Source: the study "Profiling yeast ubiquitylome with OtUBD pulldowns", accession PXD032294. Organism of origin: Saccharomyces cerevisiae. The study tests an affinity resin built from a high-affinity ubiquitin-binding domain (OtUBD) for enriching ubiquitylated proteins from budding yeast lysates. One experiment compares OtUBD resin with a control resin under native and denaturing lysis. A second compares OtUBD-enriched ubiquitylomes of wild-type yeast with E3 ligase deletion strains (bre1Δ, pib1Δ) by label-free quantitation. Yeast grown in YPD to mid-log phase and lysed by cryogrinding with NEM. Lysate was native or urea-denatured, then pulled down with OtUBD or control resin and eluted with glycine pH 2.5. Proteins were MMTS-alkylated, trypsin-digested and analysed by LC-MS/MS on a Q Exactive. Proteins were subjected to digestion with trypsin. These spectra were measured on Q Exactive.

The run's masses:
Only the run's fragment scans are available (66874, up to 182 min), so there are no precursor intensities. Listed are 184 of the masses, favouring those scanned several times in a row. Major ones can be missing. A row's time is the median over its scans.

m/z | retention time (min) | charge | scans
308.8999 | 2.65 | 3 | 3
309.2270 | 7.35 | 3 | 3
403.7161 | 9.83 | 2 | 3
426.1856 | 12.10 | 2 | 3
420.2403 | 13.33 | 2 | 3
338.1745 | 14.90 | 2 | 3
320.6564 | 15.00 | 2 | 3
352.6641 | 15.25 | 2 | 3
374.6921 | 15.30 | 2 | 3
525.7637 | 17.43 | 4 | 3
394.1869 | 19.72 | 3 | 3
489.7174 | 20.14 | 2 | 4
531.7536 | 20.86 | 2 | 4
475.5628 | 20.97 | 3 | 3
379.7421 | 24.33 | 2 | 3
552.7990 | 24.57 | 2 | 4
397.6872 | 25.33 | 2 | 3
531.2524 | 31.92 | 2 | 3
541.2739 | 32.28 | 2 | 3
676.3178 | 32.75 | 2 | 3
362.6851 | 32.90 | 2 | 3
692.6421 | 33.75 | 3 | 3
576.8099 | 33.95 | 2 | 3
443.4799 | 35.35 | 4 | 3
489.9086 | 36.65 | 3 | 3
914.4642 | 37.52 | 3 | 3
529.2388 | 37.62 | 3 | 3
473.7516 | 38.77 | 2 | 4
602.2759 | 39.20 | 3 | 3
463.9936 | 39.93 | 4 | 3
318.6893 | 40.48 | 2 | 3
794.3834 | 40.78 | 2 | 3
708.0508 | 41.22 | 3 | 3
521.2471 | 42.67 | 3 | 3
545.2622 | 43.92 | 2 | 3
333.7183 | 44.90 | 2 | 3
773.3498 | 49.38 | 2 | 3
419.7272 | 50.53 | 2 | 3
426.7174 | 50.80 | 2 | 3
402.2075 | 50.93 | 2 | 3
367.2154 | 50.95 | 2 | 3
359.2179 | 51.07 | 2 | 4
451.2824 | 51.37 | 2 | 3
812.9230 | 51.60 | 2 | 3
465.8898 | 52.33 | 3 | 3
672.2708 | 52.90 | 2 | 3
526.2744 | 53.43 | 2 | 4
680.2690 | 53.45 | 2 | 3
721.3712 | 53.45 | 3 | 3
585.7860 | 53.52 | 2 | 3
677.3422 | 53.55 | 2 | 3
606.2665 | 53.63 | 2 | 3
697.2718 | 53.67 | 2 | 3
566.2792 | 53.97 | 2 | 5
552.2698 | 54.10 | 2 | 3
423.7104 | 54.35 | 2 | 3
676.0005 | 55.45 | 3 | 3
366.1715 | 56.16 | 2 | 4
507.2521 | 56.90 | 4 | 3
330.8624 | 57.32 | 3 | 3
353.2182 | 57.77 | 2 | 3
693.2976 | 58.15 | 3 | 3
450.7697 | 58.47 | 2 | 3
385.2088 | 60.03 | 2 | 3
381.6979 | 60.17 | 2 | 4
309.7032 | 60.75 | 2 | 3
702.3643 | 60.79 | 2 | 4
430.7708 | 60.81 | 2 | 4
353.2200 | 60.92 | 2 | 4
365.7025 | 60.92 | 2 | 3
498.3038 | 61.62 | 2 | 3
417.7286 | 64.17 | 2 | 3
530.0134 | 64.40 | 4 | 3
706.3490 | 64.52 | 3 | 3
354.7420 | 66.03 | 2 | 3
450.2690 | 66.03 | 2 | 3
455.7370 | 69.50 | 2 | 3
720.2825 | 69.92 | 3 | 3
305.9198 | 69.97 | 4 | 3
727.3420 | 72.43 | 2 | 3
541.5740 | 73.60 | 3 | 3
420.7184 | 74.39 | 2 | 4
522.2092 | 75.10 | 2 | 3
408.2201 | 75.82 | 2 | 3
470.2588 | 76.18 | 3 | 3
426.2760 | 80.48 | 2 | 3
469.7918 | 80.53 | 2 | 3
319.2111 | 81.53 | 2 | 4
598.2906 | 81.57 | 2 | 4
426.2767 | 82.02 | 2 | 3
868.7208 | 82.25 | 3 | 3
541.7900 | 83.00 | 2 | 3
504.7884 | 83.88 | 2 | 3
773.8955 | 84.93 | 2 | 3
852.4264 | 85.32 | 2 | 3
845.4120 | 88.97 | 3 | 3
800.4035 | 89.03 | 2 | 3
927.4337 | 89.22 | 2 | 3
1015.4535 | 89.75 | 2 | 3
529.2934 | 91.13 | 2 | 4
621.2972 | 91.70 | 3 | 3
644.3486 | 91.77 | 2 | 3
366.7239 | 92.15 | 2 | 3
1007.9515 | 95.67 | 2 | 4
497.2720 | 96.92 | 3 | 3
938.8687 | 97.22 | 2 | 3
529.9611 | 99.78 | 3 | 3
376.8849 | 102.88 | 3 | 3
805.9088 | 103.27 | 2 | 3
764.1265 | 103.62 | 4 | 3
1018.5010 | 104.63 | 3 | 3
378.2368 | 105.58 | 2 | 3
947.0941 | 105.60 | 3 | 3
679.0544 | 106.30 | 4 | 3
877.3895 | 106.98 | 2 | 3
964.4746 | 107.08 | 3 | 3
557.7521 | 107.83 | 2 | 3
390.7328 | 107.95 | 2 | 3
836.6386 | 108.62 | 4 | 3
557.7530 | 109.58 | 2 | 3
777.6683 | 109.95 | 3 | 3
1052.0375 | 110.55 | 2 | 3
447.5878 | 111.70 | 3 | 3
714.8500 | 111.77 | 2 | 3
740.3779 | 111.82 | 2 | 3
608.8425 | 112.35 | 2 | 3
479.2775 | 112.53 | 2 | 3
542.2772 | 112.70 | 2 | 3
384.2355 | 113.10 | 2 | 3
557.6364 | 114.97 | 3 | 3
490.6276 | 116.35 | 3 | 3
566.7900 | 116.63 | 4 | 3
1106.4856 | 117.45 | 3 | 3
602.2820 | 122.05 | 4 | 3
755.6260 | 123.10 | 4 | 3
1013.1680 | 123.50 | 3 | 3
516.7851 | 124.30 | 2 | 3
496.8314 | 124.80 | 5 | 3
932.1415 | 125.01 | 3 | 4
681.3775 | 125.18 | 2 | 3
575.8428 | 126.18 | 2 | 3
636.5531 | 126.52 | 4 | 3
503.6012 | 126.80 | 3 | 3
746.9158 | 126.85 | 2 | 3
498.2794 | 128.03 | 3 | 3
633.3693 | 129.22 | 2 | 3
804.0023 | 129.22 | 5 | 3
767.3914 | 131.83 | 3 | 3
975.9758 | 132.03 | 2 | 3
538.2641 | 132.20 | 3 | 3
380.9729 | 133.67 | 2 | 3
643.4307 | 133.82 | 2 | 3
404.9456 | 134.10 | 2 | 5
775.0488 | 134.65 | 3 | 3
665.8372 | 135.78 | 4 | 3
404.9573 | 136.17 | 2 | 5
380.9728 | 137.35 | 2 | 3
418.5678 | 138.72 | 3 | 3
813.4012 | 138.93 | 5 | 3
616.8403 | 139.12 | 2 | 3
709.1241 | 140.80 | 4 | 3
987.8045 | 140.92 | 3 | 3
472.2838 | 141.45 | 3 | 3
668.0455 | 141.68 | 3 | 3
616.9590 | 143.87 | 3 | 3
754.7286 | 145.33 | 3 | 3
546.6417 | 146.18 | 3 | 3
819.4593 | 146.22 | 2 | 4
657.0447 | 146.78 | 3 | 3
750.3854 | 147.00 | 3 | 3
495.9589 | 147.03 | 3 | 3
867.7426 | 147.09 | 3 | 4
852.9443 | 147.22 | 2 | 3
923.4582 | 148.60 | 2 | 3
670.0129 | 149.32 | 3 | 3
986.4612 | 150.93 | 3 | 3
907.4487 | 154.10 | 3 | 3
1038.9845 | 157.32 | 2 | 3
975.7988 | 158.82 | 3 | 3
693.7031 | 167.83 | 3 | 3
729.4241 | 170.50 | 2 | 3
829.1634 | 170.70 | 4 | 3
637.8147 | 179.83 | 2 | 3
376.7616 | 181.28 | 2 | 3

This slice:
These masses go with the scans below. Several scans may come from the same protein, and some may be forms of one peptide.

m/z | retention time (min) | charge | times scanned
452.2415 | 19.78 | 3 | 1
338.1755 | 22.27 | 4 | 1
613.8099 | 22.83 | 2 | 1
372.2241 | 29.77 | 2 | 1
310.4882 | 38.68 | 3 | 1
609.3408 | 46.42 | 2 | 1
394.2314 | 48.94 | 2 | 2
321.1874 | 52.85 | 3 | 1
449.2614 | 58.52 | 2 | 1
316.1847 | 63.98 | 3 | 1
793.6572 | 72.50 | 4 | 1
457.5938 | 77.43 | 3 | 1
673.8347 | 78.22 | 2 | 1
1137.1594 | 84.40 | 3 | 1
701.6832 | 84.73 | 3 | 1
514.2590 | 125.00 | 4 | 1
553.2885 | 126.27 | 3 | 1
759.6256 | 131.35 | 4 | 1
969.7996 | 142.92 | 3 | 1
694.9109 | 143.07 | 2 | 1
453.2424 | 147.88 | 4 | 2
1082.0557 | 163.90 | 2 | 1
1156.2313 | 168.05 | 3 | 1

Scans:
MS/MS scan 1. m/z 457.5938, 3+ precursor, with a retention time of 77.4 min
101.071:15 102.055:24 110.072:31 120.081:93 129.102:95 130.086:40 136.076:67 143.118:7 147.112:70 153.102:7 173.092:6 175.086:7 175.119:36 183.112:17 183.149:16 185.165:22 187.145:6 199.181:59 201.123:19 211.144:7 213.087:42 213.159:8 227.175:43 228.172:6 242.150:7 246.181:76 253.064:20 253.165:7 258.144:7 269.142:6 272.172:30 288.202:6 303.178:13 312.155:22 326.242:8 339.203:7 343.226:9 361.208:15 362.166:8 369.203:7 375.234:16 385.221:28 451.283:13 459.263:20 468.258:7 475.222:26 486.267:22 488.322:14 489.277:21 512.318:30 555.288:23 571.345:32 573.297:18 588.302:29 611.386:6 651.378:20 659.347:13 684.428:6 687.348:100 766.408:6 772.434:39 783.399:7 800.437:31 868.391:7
Matches:
1. RVETSNILPDVK | high, 99%
Protein: Calcium/calmodulin-dependent protein kinase II (CMK2, P22517)
Fragment assignments: y1 +K = 147.11 | y2 +V = 246.18 | y3 +D = 361.21 | y5 +LP = 571.35 | y6 +I = 684.43 | b3 +RVE = 385.22 | b4 +T = 486.27 | b5 +S = 573.30 | b6 +N = 687.35 | y1-H2O = 129.10 | y1-NH3 = 130.09 | y2-H2O = 228.17 | b2-NH3++ = 120.08 | b4-H2O = 468.26 | b5-H2O = 555.29 | b7-NH3 = 783.40 | a6 = 659.35 | int(PDV) = 312.16 | Imm-E = 102.06

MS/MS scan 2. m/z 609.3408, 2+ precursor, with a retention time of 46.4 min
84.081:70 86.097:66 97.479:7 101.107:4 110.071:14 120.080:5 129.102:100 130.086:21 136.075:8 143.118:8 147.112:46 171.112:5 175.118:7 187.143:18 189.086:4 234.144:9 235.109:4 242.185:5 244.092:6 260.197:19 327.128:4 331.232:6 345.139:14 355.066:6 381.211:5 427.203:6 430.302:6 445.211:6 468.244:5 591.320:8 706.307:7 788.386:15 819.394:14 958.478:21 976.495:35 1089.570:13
Matches:
1. KLSTNEDVAIK | high, 99%
Protein: Calcium/calmodulin-dependent protein kinase II (CMK2, P22517)
Fragment assignments: y1 +K = 147.11 | y2 +I = 260.20 | y3 +A = 331.23 | y4 +V = 430.30 | y9 = 976.50 | y10 +L = 1089.57 | b2 +KL = 242.19 | b7 = 788.39 | b9 +VA = 958.48 | y1-H2O = 129.10 | y1-NH3 = 130.09 | a1 = 101.11 | int(VA-CO) = 143.12 | int(VA) = 171.11 | int(ST) = 189.09 | int(NE) = 244.09 | int(TNE-H2O) = 327.13 | int(TNE) = 345.14 | Imm-K-NH3 = 84.08 | Imm-L/I = 86.10

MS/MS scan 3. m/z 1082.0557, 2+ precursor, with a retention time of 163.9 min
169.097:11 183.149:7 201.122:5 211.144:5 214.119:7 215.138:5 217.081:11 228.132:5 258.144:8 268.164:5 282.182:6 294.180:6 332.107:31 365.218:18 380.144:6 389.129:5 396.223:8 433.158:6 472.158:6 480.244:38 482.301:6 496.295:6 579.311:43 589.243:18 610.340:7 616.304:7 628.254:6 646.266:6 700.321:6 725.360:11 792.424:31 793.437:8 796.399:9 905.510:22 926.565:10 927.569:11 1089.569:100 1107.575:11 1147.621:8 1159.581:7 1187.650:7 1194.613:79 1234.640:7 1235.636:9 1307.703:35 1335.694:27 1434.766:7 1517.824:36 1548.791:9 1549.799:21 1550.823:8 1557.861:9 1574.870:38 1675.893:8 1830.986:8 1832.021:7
Matches:
1. GVTDDTGPLLSW(ox)INVVDAFK | fairly high, 90%
Protein: Cys-Gly metallodipeptidase DUG1 (DUG1, P43616)
Fragment assignments: y2 +FK = 294.18 | y3 +A = 365.22 | y4 +D = 480.24 | y5 +V = 579.31 | y7 +NV = 792.42 | y8 +I = 905.51 | y9 +W(ox) = 1107.58 | y10 +S = 1194.61 | y11 +L = 1307.70 | y13 +PL = 1517.82 | y14 +G = 1574.87 | y15 +T = 1675.89 | b3 +GVT = 258.14 | b6 +DDT = 589.24 | b7 +G = 646.27 | y9-H2O = 1089.57 | b7-H2O = 628.25 | int(PL-CO) = 183.15 | int(VT) = 201.12 | int(PL) = 211.14 | int(NV) = 214.12 | int(TD) = 217.08 | int(IN) = 228.13 | int(GPL) = 268.16 | int(TDD) = 332.11 | int(DDTG) = 389.13 | int(TDDT) = 433.16

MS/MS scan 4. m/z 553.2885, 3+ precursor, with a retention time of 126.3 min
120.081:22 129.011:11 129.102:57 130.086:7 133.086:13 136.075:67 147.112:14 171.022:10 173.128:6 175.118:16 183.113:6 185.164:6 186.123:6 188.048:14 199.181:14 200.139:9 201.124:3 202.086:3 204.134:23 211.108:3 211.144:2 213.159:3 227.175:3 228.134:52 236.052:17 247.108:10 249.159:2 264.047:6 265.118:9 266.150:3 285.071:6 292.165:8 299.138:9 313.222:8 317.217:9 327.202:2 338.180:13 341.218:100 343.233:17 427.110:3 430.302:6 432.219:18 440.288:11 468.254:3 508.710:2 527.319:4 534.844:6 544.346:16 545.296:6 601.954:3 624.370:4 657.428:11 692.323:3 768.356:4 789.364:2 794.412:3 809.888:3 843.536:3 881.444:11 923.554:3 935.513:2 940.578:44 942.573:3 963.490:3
Matches:
1. NC(mmts)YYKPSVLNLIGK | high, 99%
Protein: Tricalbin-2 (TCB2, P48231)
Fragment assignments: y1 +K = 147.11 | y2 +G = 204.13 | y3 +I = 317.22 | y4 +L = 430.30 | y5 +N = 544.35 | y6 +L = 657.43 | y8 +SV = 843.54 | y9 +P = 940.58 | y10++ +K = 534.84 | b2 +NC(mmts) = 264.05 | b3 +Y = 427.11 | y1-H2O = 129.10 | y1-NH3 = 130.09 | y2-H2O = 186.12 | y5-NH3 = 527.32 | y9-NH3 = 923.55 | a2 = 236.05 | int(VLN) = 327.20 | int(LNL) = 341.22 | int(VLNL) = 440.29 | int(PSVLNL) = 624.37 | Imm-Y = 136.08

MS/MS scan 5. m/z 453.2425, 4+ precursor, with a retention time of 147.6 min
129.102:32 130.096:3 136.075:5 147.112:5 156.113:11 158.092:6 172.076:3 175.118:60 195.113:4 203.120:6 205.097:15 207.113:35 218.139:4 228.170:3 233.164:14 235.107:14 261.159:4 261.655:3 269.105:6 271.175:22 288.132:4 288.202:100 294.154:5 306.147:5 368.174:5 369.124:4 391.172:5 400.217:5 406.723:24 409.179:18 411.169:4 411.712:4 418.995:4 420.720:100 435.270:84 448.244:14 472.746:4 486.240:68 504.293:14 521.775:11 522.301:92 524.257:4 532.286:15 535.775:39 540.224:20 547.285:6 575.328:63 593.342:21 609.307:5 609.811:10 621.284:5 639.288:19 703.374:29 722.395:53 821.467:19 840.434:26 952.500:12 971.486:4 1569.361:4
Matches:
1. FSSAKEPIDNKGTFIR | fairly high, 90%
Protein: Uncharacterized protein YNL108C (YNL108C, P53929)
Fragment assignments: y1 +R = 175.12 | y2 +I = 288.20 | y3 +F = 435.27 | y3++ = 218.14 | y5 +GT = 593.34 | b2 +FS = 235.11 | b11++ = 609.31 | y1-NH3 = 158.09 | y2-NH3 = 271.18 | y5-H2O = 575.33 | a2 = 207.11

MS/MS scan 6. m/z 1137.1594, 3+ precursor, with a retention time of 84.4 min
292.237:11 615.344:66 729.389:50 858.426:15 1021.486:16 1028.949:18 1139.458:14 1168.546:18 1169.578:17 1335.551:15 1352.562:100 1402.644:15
Matches:
1. KGGNSDSNYTN(deam)GGVPNQNNSSM(ox)FYENPEITR with an M+1 precursor | medium, 70%
2. KGGN(deam)SDSNYTNGGVPNQNNSSM(ox)FYENPEITR with an M+1 precursor | very low, 10%
3. KGGNSDSN(deam)YTNGGVPNQNNSSM(ox)FYENPEITR with an M+1 precursor | very low, 10%
Protein: PAB1-binding protein 1 (PBP1, P53297)
Fragment assignments, assuming the first: y5 = 615.34 | y6 +N = 729.39 | y7 +E = 858.43 | y8 +Y = 1021.49 | y9 +F = 1168.55 | y11 +SM(ox) = 1402.64 | y17++ = 1028.95 | b11 = 1139.46 | b14 +GGV = 1352.56 | b14-NH3 = 1335.55

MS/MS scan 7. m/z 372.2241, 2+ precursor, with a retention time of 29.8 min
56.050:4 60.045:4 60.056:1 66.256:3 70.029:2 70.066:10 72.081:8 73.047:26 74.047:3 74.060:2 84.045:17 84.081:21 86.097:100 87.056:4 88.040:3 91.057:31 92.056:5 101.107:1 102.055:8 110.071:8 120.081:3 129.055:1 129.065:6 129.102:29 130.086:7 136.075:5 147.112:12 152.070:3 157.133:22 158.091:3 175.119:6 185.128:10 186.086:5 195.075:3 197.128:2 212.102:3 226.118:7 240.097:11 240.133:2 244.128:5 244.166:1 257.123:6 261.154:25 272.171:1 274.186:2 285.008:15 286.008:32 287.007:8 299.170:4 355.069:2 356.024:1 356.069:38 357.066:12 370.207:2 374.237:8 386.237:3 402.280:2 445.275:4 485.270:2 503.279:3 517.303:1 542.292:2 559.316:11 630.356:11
Matches:
1. LANAINK | high, 99%
Protein: Nucleolar protein 58 (NOP58, Q12499)
Fragment assignments: y1 +K = 147.11 | y2 +N = 261.15 | y3 +I = 374.24 | y4 +A = 445.28 | y5 +N = 559.32 | y6 +A = 630.36 | b2 +LA = 185.13 | b3 +N = 299.17 | b4 +A = 370.21 | y1-H2O = 129.10 | y1-NH3 = 130.09 | y2-NH3 = 244.13 | y5-NH3 = 542.29 | a2 = 157.13 | int(ANA) = 257.12 | Imm-K-NH3 = 84.08 | Imm-L/I = 86.10 | Imm-N = 87.06 | Imm-K = 101.11

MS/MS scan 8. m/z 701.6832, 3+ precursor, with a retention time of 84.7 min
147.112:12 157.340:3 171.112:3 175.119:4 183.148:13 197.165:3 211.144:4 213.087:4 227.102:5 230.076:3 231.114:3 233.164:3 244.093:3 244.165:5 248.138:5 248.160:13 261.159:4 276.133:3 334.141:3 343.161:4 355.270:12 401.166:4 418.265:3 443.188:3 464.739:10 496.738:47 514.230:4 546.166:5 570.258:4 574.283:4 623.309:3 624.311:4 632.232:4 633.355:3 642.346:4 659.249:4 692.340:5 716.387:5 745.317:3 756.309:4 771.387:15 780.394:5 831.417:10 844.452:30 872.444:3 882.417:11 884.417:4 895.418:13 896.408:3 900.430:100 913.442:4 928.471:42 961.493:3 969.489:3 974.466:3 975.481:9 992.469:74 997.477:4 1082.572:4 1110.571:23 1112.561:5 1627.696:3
Matches:
1. KLLN(deam)GDEEPLPDM(ox)NTGITK with an M+1 precursor | fairly high, 90%
Protein: Tricalbin-2 (TCB2, P48231)
Fragment assignments: y1 +K = 147.11 | y2 +T = 248.16 | y4 +GI = 418.27 | y6 +NT = 633.36 | y7 +M(ox) = 780.39 | y8 +D = 895.42 | y9 +P = 992.47 | y9++ = 496.74 | b3 +KLL = 355.27 | b6 +N(deam)GD = 642.35 | b7 +E = 771.39 | b8 +E = 900.43 | b9 +P = 997.48 | b10 +L = 1110.57 | y8-CH4SO = 831.42 | y9-CH4SO = 928.47 | y9-H2O = 974.47 | y9-CH4SO++ = 464.74 | b8-H2O = 882.42 | a9 = 969.49 | a10 = 1082.57 | int(GI) = 171.11 | int(PL-CO) = 183.15 | int(PL) = 211.14 | int(PD) = 213.09 | int(EP) = 227.10 | int(LN(deam)GD) = 401.17 | int(PLPDM(ox)) = 570.26 | int(PDM(ox)NTG) = 632.23

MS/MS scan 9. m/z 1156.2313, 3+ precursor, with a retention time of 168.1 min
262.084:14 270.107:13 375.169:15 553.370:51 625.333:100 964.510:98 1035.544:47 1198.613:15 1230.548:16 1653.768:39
Matches:
1. NM(ox)IYGYGPAFVSPGDSVAIIAEYAPEIPYFAK | low, 60%
Protein: Phosphoglucomutase 1 (PGM1, P33401), if the peptide is right
Fragment assignments: y5 = 625.33 | y8 +PEI = 964.51 | y9 +A = 1035.54 | y10 +Y = 1198.61 | b2 +NM(ox) = 262.08 | b3 +I = 375.17 | int(PGD) = 270.11

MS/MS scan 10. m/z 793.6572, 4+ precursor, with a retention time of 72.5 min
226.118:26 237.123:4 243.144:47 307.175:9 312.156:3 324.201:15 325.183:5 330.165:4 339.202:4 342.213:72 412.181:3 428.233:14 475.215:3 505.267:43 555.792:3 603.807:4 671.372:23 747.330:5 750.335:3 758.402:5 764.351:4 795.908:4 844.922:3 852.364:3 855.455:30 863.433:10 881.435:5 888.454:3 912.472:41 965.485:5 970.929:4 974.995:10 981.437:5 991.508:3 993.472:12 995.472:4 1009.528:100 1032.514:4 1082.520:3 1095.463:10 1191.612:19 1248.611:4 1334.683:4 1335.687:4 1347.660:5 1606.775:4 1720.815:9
Matches:
1. NKVPQISTNQSHPSAVSTANTPGPSPNEALK | fairly high, 90%
Protein: Protein STE50 (STE50, P25344)
Fragment assignments: y6 = 671.37 | y7 +S = 758.40 | y8 +P = 855.46 | y8++ = 428.23 | y9 +G = 912.47 | y10 +P = 1009.53 | y10++ = 505.27 | b2 +NK = 243.14 | b3 +V = 342.21 | b10++ = 555.79 | b12 +SH = 1334.68 | b17++ = 888.45 | y12-H2O++ = 603.81 | b2-NH3 = 226.12 | b3-H2O = 324.20 | b3-NH3 = 325.18 | b19-H2O++ = 965.49 | b27-H2O++ = 1347.66 | int(PQI) = 339.20 | int(PNEA) = 412.18 | b12 13C = 1335.69

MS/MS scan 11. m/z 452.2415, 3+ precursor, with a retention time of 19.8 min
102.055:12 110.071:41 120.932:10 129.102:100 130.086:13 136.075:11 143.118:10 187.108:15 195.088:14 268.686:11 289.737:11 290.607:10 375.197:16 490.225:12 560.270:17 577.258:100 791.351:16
Matches:
1. KKHGIDVSDNNK | fairly high, 90%
Protein: Endoplasmic reticulum chaperone BiP (KAR2, P16474)
Fragment assignments: y3 +NNK = 375.20 | y4 +D = 490.23 | y5 +S = 577.26 | y7 +DV = 791.35 | b2++ +KK = 129.10 | y1-NH3 = 130.09 | int(VS) = 187.11 | int(HG) = 195.09 | Imm-H = 110.07

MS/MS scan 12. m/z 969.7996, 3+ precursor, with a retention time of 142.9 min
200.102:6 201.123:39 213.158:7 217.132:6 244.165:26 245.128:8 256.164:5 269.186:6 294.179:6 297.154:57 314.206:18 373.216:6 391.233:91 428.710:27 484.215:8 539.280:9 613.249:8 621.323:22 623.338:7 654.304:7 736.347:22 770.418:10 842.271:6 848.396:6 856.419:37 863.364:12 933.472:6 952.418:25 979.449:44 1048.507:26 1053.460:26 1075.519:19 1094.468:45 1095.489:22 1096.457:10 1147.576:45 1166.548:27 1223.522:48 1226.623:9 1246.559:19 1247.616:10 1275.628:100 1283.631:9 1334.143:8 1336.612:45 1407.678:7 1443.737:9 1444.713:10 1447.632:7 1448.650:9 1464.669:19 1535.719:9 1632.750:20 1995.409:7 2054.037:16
Matches:
1. TVLVYGHYDVQPAQLEDGWDTEPFK | high, 99%
Protein: Cys-Gly metallodipeptidase DUG1 (DUG1, P43616)
Fragment assignments: y2 +FK = 294.18 | y3 +P = 391.23 | y5 +TE = 621.32 | y6 +D = 736.35 | y8 +GW = 979.45 | y9 +D = 1094.47 | y10 +E = 1223.52 | y11 +L = 1336.61 | y12 +Q = 1464.67 | y13 +A = 1535.72 | y14 +P = 1632.75 | y20++ = 1166.55 | b2 +TV = 201.12 | b3 +L = 314.21 | b7 = 770.42 | b8 +Y = 933.47 | b9 +D = 1048.51 | b10 +V = 1147.58 | b11 +Q = 1275.63 | b13 +PA = 1443.74 | y12-NH3 = 1447.63 | int(AQ) = 200.10 | int(VL) = 213.16 | int(PF-CO) = 217.13 | int(PF) = 245.13 | int(QPA) = 297.15 | int(PAQLE) = 539.28 | int(PAQLED) = 654.30

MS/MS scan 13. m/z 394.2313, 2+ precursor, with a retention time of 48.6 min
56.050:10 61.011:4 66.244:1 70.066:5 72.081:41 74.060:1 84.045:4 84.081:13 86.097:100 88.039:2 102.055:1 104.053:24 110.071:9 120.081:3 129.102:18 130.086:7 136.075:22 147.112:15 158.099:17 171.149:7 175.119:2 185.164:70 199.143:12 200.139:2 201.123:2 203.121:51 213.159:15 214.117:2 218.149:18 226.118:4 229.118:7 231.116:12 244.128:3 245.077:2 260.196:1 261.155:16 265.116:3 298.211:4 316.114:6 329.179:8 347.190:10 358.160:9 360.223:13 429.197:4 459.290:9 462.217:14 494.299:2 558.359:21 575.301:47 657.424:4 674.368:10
Matches:
1. LVIDEAK | high, 99%
Protein: Cys-Gly metallodipeptidase DUG1 (DUG1, P43616)
Fragment assignments: y1 +K = 147.11 | y2 +A = 218.15 | y3 +E = 347.19 | y4 +D = 462.22 | y5 +I = 575.30 | y6 +V = 674.37 | b2 +LV = 213.16 | y1-H2O = 129.10 | y1-NH3 = 130.09 | y2-H2O = 200.14 | y2-NH3 = 201.12 | y3-H2O = 329.18 | a2 = 185.16 | int(ID) = 229.12 | int(DE) = 245.08 | int(DEA) = 316.11 | int(IDE) = 358.16 | int(IDEA) = 429.20 | Imm-V = 72.08 | Imm-E-H2O = 84.05 | Imm-K-NH3 = 84.08 | Imm-L/I = 86.10 | Imm-D = 88.04 | Imm-E = 102.06
Apparently also in the isolation window: MVVVVNK/2 at m/z 394.74, with b2 = 231.12 | y2 = 261.16 | y3 = 360.22 | y4 = 459.29 | y5 = 558.36 | y6 = 657.42

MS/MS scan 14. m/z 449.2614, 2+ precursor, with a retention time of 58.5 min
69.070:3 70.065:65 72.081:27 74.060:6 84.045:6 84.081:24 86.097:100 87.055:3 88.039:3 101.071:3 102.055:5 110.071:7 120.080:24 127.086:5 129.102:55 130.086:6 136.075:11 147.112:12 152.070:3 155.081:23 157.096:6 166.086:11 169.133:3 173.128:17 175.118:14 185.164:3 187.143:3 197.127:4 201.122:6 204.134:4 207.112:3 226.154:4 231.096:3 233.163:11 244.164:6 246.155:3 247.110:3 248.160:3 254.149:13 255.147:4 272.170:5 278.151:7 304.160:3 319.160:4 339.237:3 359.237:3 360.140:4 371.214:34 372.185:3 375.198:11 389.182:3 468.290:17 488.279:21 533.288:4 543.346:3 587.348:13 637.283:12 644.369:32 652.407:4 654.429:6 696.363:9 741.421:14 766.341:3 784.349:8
Matches:
1. GVPGVIAER | high, 99%
Protein: S-adenosyl-L-methionine-dependent tRNA 4-demethylwyosine synthase (TYW1, Q08960)
Fragment assignments: y1 +R = 175.12 | y2 +E = 304.16 | y3 +A = 375.20 | y4 +I = 488.28 | y5 +V = 587.35 | y6 +G = 644.37 | y7 +P = 741.42 | y7++ = 371.21 | b2 +GV = 157.10 | b3 +P = 254.15 | a2 = 129.10 | a3 = 226.15 | int(PG-CO) = 127.09 | int(PG) = 155.08 | int(VP-CO) = 169.13 | int(VP) = 197.13 | Imm-P = 70.07 | Imm-V = 72.08 | Imm-E-H2O = 84.05 | Imm-L/I = 86.10 | Imm-E = 102.06

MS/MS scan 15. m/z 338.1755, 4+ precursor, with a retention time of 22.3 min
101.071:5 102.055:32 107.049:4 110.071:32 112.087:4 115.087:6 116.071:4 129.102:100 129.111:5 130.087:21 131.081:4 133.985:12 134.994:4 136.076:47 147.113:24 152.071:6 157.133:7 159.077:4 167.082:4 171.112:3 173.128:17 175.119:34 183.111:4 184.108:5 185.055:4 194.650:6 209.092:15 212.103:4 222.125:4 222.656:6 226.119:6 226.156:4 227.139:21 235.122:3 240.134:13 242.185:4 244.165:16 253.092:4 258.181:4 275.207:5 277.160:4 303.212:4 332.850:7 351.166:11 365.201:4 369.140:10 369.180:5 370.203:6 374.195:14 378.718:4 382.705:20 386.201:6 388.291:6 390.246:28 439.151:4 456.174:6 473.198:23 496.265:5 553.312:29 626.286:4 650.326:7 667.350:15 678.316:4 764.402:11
Matches:
1. INKDDPNYSKR | high, 99%
Protein: PAB1-binding protein 1 (PBP1, P53297)
Fragment assignments: y1 +R = 175.12 | y2 +K = 303.21 | y3 +S = 390.25 | y4 +Y = 553.31 | y4++ = 277.16 | y5 +N = 667.35 | y6 +P = 764.40 | y6++ = 382.71 | y5-NH3 = 650.33 | y6-NH3++ = 374.20 | int(NKDD) = 473.20 | Imm-R-NH3 = 112.09 | Imm-Y = 136.08

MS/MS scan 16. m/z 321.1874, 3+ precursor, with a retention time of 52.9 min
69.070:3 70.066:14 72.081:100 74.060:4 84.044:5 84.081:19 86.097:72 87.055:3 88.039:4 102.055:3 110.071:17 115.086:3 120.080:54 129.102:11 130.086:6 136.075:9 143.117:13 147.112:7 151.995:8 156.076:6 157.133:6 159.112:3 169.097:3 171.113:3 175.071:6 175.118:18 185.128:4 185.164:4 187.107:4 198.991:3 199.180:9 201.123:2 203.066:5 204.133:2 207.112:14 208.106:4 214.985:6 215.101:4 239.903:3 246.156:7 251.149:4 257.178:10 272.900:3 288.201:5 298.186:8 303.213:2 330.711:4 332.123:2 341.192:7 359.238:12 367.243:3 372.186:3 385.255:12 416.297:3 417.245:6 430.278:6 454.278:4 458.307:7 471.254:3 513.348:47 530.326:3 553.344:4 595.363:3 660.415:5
Matches:
1. VDSFPLRK | high, 99%
Protein: S-adenosyl-L-methionine-dependent tRNA 4-demethylwyosine synthase (TYW1, Q08960)
Fragment assignments: y1 +K = 147.11 | y1++ = 74.06 | y2 +R = 303.21 | y3 +L = 416.30 | y4 +P = 513.35 | y4++ = 257.18 | y5 +F = 660.42 | y5++ = 330.71 | b2 +VD = 215.10 | y1-H2O = 129.10 | y1-NH3 = 130.09 | a2 = 187.11 | int(DS-CO) = 175.07 | int(DS) = 203.07 | int(PLR) = 367.24 | Imm-P = 70.07 | Imm-V = 72.08 | Imm-K-NH3 = 84.08 | Imm-L/I = 86.10 | Imm-D = 88.04 | Imm-F = 120.08

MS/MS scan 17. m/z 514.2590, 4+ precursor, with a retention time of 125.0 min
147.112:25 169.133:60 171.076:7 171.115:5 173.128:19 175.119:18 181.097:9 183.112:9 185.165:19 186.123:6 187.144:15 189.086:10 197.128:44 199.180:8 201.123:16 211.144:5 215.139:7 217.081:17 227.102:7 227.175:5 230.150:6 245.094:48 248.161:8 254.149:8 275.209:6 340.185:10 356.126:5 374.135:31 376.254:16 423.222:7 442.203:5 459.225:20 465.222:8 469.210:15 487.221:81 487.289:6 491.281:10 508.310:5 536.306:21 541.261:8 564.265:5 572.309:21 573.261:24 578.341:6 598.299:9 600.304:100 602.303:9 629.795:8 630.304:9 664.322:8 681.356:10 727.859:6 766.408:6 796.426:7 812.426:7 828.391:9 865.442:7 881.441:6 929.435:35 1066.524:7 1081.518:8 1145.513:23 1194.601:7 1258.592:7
Matches: no reliable match

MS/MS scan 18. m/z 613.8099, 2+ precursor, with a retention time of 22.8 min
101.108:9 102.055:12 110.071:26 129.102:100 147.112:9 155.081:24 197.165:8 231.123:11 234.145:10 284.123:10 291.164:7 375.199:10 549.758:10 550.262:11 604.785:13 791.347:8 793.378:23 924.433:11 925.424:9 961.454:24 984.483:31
Matches:
1. KHGIDVSDNNK | high, 99%
Protein: Endoplasmic reticulum chaperone BiP (KAR2, P16474)
Fragment assignments: y1 +K = 147.11 | y3 +NN = 375.20 | y7 = 791.35 | y9 +GI = 961.45 | y10++ +H = 549.76 | y1-H2O = 129.10 | a1 = 101.11 | Imm-H = 110.07 | y10++ 13C = 550.26

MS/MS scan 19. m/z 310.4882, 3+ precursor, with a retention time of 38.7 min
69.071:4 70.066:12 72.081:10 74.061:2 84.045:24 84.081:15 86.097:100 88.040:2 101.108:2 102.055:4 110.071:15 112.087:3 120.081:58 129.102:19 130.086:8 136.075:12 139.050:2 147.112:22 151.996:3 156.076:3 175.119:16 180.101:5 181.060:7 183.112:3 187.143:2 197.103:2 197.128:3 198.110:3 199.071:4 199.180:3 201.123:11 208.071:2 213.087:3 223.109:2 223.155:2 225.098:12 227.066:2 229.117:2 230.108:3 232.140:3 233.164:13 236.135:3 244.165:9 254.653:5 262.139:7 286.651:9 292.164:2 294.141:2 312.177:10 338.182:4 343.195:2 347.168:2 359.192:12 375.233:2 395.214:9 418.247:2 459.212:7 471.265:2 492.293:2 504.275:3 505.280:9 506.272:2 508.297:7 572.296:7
Matches:
1. EDILM(ox)HR | high, 99%
Protein: Cys-Gly metallodipeptidase DUG1 (DUG1, P43616)
Fragment assignments: y1 +R = 175.12 | y2 +H = 312.18 | y3 +M(ox) = 459.21 | y3++ = 230.11 | y4 +L = 572.30 | y4++ = 286.65 | y5++ +I = 343.20 | y3-CH4SO = 395.21 | y3-CH4SO++ = 198.11 | y4-CH4SO = 508.30 | y4-CH4SO++ = 254.65 | b2-H2O = 227.07 | a1 = 102.06 | Imm-E-H2O = 84.05 | Imm-L/I = 86.10 | Imm-D = 88.04 | Imm-H = 110.07 | Imm-R-NH3 = 112.09

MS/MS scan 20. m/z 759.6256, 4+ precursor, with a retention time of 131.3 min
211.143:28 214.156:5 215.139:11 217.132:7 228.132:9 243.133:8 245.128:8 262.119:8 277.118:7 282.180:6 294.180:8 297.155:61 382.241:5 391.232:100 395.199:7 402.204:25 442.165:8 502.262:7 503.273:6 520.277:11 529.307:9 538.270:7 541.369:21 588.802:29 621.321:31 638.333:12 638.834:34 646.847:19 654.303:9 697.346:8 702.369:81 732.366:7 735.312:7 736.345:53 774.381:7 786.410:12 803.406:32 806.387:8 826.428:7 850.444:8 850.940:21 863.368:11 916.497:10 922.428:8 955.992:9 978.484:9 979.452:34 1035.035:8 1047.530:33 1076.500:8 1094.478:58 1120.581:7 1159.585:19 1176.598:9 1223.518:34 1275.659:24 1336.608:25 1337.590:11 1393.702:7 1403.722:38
Against scan 12, this peptide measures about 128.10 Da heavier. The peaks in common include scan 12's y2, y3, y5, y6, y8, y9, y10 and y11. Moved by the same mass: that scan's b9 to 1176.60 (b10 here), b10 to 1275.66 (b11 here), b11 to 1403.72 (b12 here).
Matches:
1. KTVLVYGHYDVQPAQLEDGWDTEPFK | high, 99%
Protein: Cys-Gly metallodipeptidase DUG1 (DUG1, P43616)
Fragment assignments: y2 +FK = 294.18 | y3 +P = 391.23 | y4 +E = 520.28 | y5 +T = 621.32 | y6 +D = 736.35 | y7 +W = 922.43 | y8 +G = 979.45 | y9 +D = 1094.48 | y10 +E = 1223.52 | y11 +L = 1336.61 | b5 = 541.37 | b10 = 1176.60 | b10++ = 588.80 | b11 +V = 1275.66 | b11++ = 638.33 | b12 +Q = 1403.72 | b12++ = 702.37 | b14++ +PA = 786.41 | b15++ +Q = 850.44 | y4-H2O = 502.26 | b10-NH3 = 1159.59 | int(LE-CO) = 215.14 | int(PF-CO) = 217.13 | int(VQ) = 228.13 | int(LE) = 243.13 | int(PF) = 245.13 | int(QPA) = 297.16 | int(PAQLED) = 654.30

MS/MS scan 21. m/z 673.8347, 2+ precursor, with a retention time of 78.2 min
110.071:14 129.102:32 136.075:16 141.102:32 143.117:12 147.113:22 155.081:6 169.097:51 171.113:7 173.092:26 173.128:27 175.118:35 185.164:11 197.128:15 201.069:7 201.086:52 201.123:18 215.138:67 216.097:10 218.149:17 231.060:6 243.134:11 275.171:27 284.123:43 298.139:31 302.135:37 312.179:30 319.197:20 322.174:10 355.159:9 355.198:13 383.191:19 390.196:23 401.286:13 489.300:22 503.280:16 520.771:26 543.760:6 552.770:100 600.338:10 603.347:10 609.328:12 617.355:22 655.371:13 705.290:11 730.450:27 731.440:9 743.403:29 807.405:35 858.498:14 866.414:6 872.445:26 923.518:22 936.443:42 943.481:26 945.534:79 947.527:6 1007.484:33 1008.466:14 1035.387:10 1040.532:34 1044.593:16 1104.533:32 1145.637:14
Matches:
1. ELPAEGM(ox)SDLIR | high, 99%
Protein: Protein ECM3 (ECM3, Q99252)
Fragment assignments: y1 +R = 175.12 | y3 +LI = 401.29 | y5 +SD = 603.35 | y7 +GM(ox) = 807.41 | y8 +E = 936.44 | y9 +A = 1007.48 | y10 +P = 1104.53 | y10++ = 552.77 | b2 +EL = 243.13 | y7-CH4SO = 743.40 | y8-CH4SO = 872.45 | y9-CH4SO = 943.48 | y10-CH4SO = 1040.53 | y10-CH4SO++ = 520.77 | y10-H2O++ = 543.76 | b3-H2O = 322.17 | a2 = 215.14 | int(PAE) = 298.14 | int(PAEG) = 355.16
Apparently also in the isolation window: AETVSQLQGLTAK/2 at m/z 673.37, with y1 = 147.11 | b2 = 201.09 | y2 = 218.15 | b3 = 302.14 | y3 = 319.20 | y5 = 489.30 | y8 = 858.50 | y9 = 945.53

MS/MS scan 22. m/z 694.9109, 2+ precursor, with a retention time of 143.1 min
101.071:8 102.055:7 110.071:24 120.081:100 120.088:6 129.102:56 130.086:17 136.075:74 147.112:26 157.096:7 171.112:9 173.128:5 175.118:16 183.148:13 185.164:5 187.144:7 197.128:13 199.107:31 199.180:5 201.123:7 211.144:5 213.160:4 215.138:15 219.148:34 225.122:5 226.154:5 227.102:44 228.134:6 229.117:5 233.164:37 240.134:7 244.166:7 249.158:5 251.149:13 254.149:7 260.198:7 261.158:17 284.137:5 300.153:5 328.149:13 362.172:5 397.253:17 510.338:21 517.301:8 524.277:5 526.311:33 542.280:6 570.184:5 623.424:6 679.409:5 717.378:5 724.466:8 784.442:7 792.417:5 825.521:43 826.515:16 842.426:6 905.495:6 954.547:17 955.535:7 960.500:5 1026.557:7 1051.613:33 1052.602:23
Matches:
1. (pyro)-QLLPETTIIHLK | high, 99%
Protein: Transmembrane protein 115 homolog (YOL107W, Q12239)
Fragment assignments: y1 +K = 147.11 | y2 +L = 260.20 | y3 +H = 397.25 | y4 +I = 510.34 | y5 +I = 623.42 | y6 +T = 724.47 | y7 +T = 825.52 | y8 +E = 954.55 | y9 +P = 1051.61 | y9++ = 526.31 | b2 +(pyro)-QL = 225.12 | y1-H2O = 129.10 | y1-NH3 = 130.09 | y9-H2O++ = 517.30 | a2 = 197.13 | int(PET) = 328.15 | int(PETTI) = 542.28 | Imm-Q = 101.07 | Imm-E = 102.06 | Imm-H = 110.07

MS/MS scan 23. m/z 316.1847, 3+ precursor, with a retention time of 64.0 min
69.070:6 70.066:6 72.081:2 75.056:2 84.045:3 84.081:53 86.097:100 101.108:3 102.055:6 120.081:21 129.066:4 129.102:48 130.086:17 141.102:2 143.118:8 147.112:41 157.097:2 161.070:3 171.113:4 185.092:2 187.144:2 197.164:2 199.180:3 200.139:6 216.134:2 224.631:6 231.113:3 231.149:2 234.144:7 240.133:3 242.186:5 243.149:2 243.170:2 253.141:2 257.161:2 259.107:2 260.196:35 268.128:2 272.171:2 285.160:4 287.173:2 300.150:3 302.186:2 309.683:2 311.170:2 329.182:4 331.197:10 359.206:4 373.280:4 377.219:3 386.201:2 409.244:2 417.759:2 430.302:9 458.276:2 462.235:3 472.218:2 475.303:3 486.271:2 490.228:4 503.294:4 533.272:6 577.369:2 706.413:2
Matches:
1. SALGMNLLK | fairly high, 95%
Protein: Uncharacterized protein YNL108C (YNL108C, P53929)
Fragment assignments: y1 +K = 147.11 | y2 +L = 260.20 | y3 +L = 373.28 | y3++ = 187.14 | y5++ +MN = 309.68 | y8+++ +ALG = 287.17 | b4 = 329.18 | y1-H2O = 129.10 | y1-NH3 = 130.09 | y2-H2O = 242.19 | y2-NH3 = 243.17 | b4-H2O = 311.17 | int(LG-CO) = 143.12 | int(LG) = 171.11 | Imm-K-NH3 = 84.08 | Imm-L/I = 86.10 | Imm-K = 101.11

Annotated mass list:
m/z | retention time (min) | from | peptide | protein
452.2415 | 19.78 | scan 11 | KKHGIDVSDNNK | KAR2
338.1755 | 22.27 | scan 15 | INKDDPNYSKR | PBP1
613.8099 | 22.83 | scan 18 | KHGIDVSDNNK | KAR2
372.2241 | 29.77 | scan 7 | LANAINK | NOP58
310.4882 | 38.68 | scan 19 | EDILM(ox)HR | DUG1
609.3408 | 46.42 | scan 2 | KLSTNEDVAIK | CMK2
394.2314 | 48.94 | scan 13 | LVIDEAK | DUG1
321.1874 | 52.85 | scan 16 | VDSFPLRK | TYW1
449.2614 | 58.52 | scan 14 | GVPGVIAER | TYW1
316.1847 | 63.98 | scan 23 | SALGMNLLK | YNL108C
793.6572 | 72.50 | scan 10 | NKVPQISTNQSHPSAVSTANTPGPSPNEALK | STE50
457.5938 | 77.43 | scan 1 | RVETSNILPDVK | CMK2
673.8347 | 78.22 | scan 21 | ELPAEGM(ox)SDLIR | ECM3
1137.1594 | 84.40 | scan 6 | KGGNSDSNYTN(deam)GGVPNQNNSSM(ox)FYENPEITR with an M+1 precursor (uncertain) | PBP1
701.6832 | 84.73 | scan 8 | KLLN(deam)GDEEPLPDM(ox)NTGITK with an M+1 precursor | TCB2
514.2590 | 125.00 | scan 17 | unlabelled | -
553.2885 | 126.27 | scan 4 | NC(mmts)YYKPSVLNLIGK | TCB2
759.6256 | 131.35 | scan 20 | KTVLVYGHYDVQPAQLEDGWDTEPFK | DUG1
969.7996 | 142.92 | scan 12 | TVLVYGHYDVQPAQLEDGWDTEPFK | DUG1
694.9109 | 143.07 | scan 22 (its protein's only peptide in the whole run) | (pyro)-QLLPETTIIHLK | YOL107W (rests on one peptide)
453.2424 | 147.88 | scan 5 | FSSAKEPIDNKGTFIR | YNL108C
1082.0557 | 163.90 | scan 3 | GVTDDTGPLLSW(ox)INVVDAFK | DUG1
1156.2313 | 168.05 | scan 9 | NM(ox)IYGYGPAFVSPGDSVAIIAEYAPEIPYFAK (uncertain) | PGM1, if the peptide is right

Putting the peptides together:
- Scans 1 and 2: 2 peptides of Calcium/calmodulin-dependent protein kinase II (CMK2, P22517). These scans cover residues 66-76 and 313-324 of its 447 residues.
- Scans 3, 12, 13, 19 and 20: 5 peptides of Cys-Gly metallodipeptidase DUG1 (DUG1, P43616). These scans cover residues 95-127, 134-153 and 307-313 of its 481 residues.
- Scans 4 and 8: 2 peptides of Tricalbin-2 (TCB2, P48231). These scans cover residues 506-524 and 941-954 of its 1178 residues.
- Scans 5 and 23: 2 peptides of Uncharacterized protein YNL108C (YNL108C, P53929). These scans cover residues 173-197 of its 270 residues.
- Scans 6 and 15: 2 peptides of PAB1-binding protein 1 (PBP1, P53297). These scans cover residues 16-46 and 241-251 of its 722 residues.
- Scans 11 and 18: 2 peptides of Endoplasmic reticulum chaperone BiP (KAR2, P16474). These scans cover residues 292-303 of its 682 residues.
- Scans 14 and 16: 2 peptides of S-adenosyl-L-methionine-dependent tRNA 4-demethylwyosine synthase (TYW1, Q08960). These scans cover residues 291-298 and 525-533 of its 810 residues.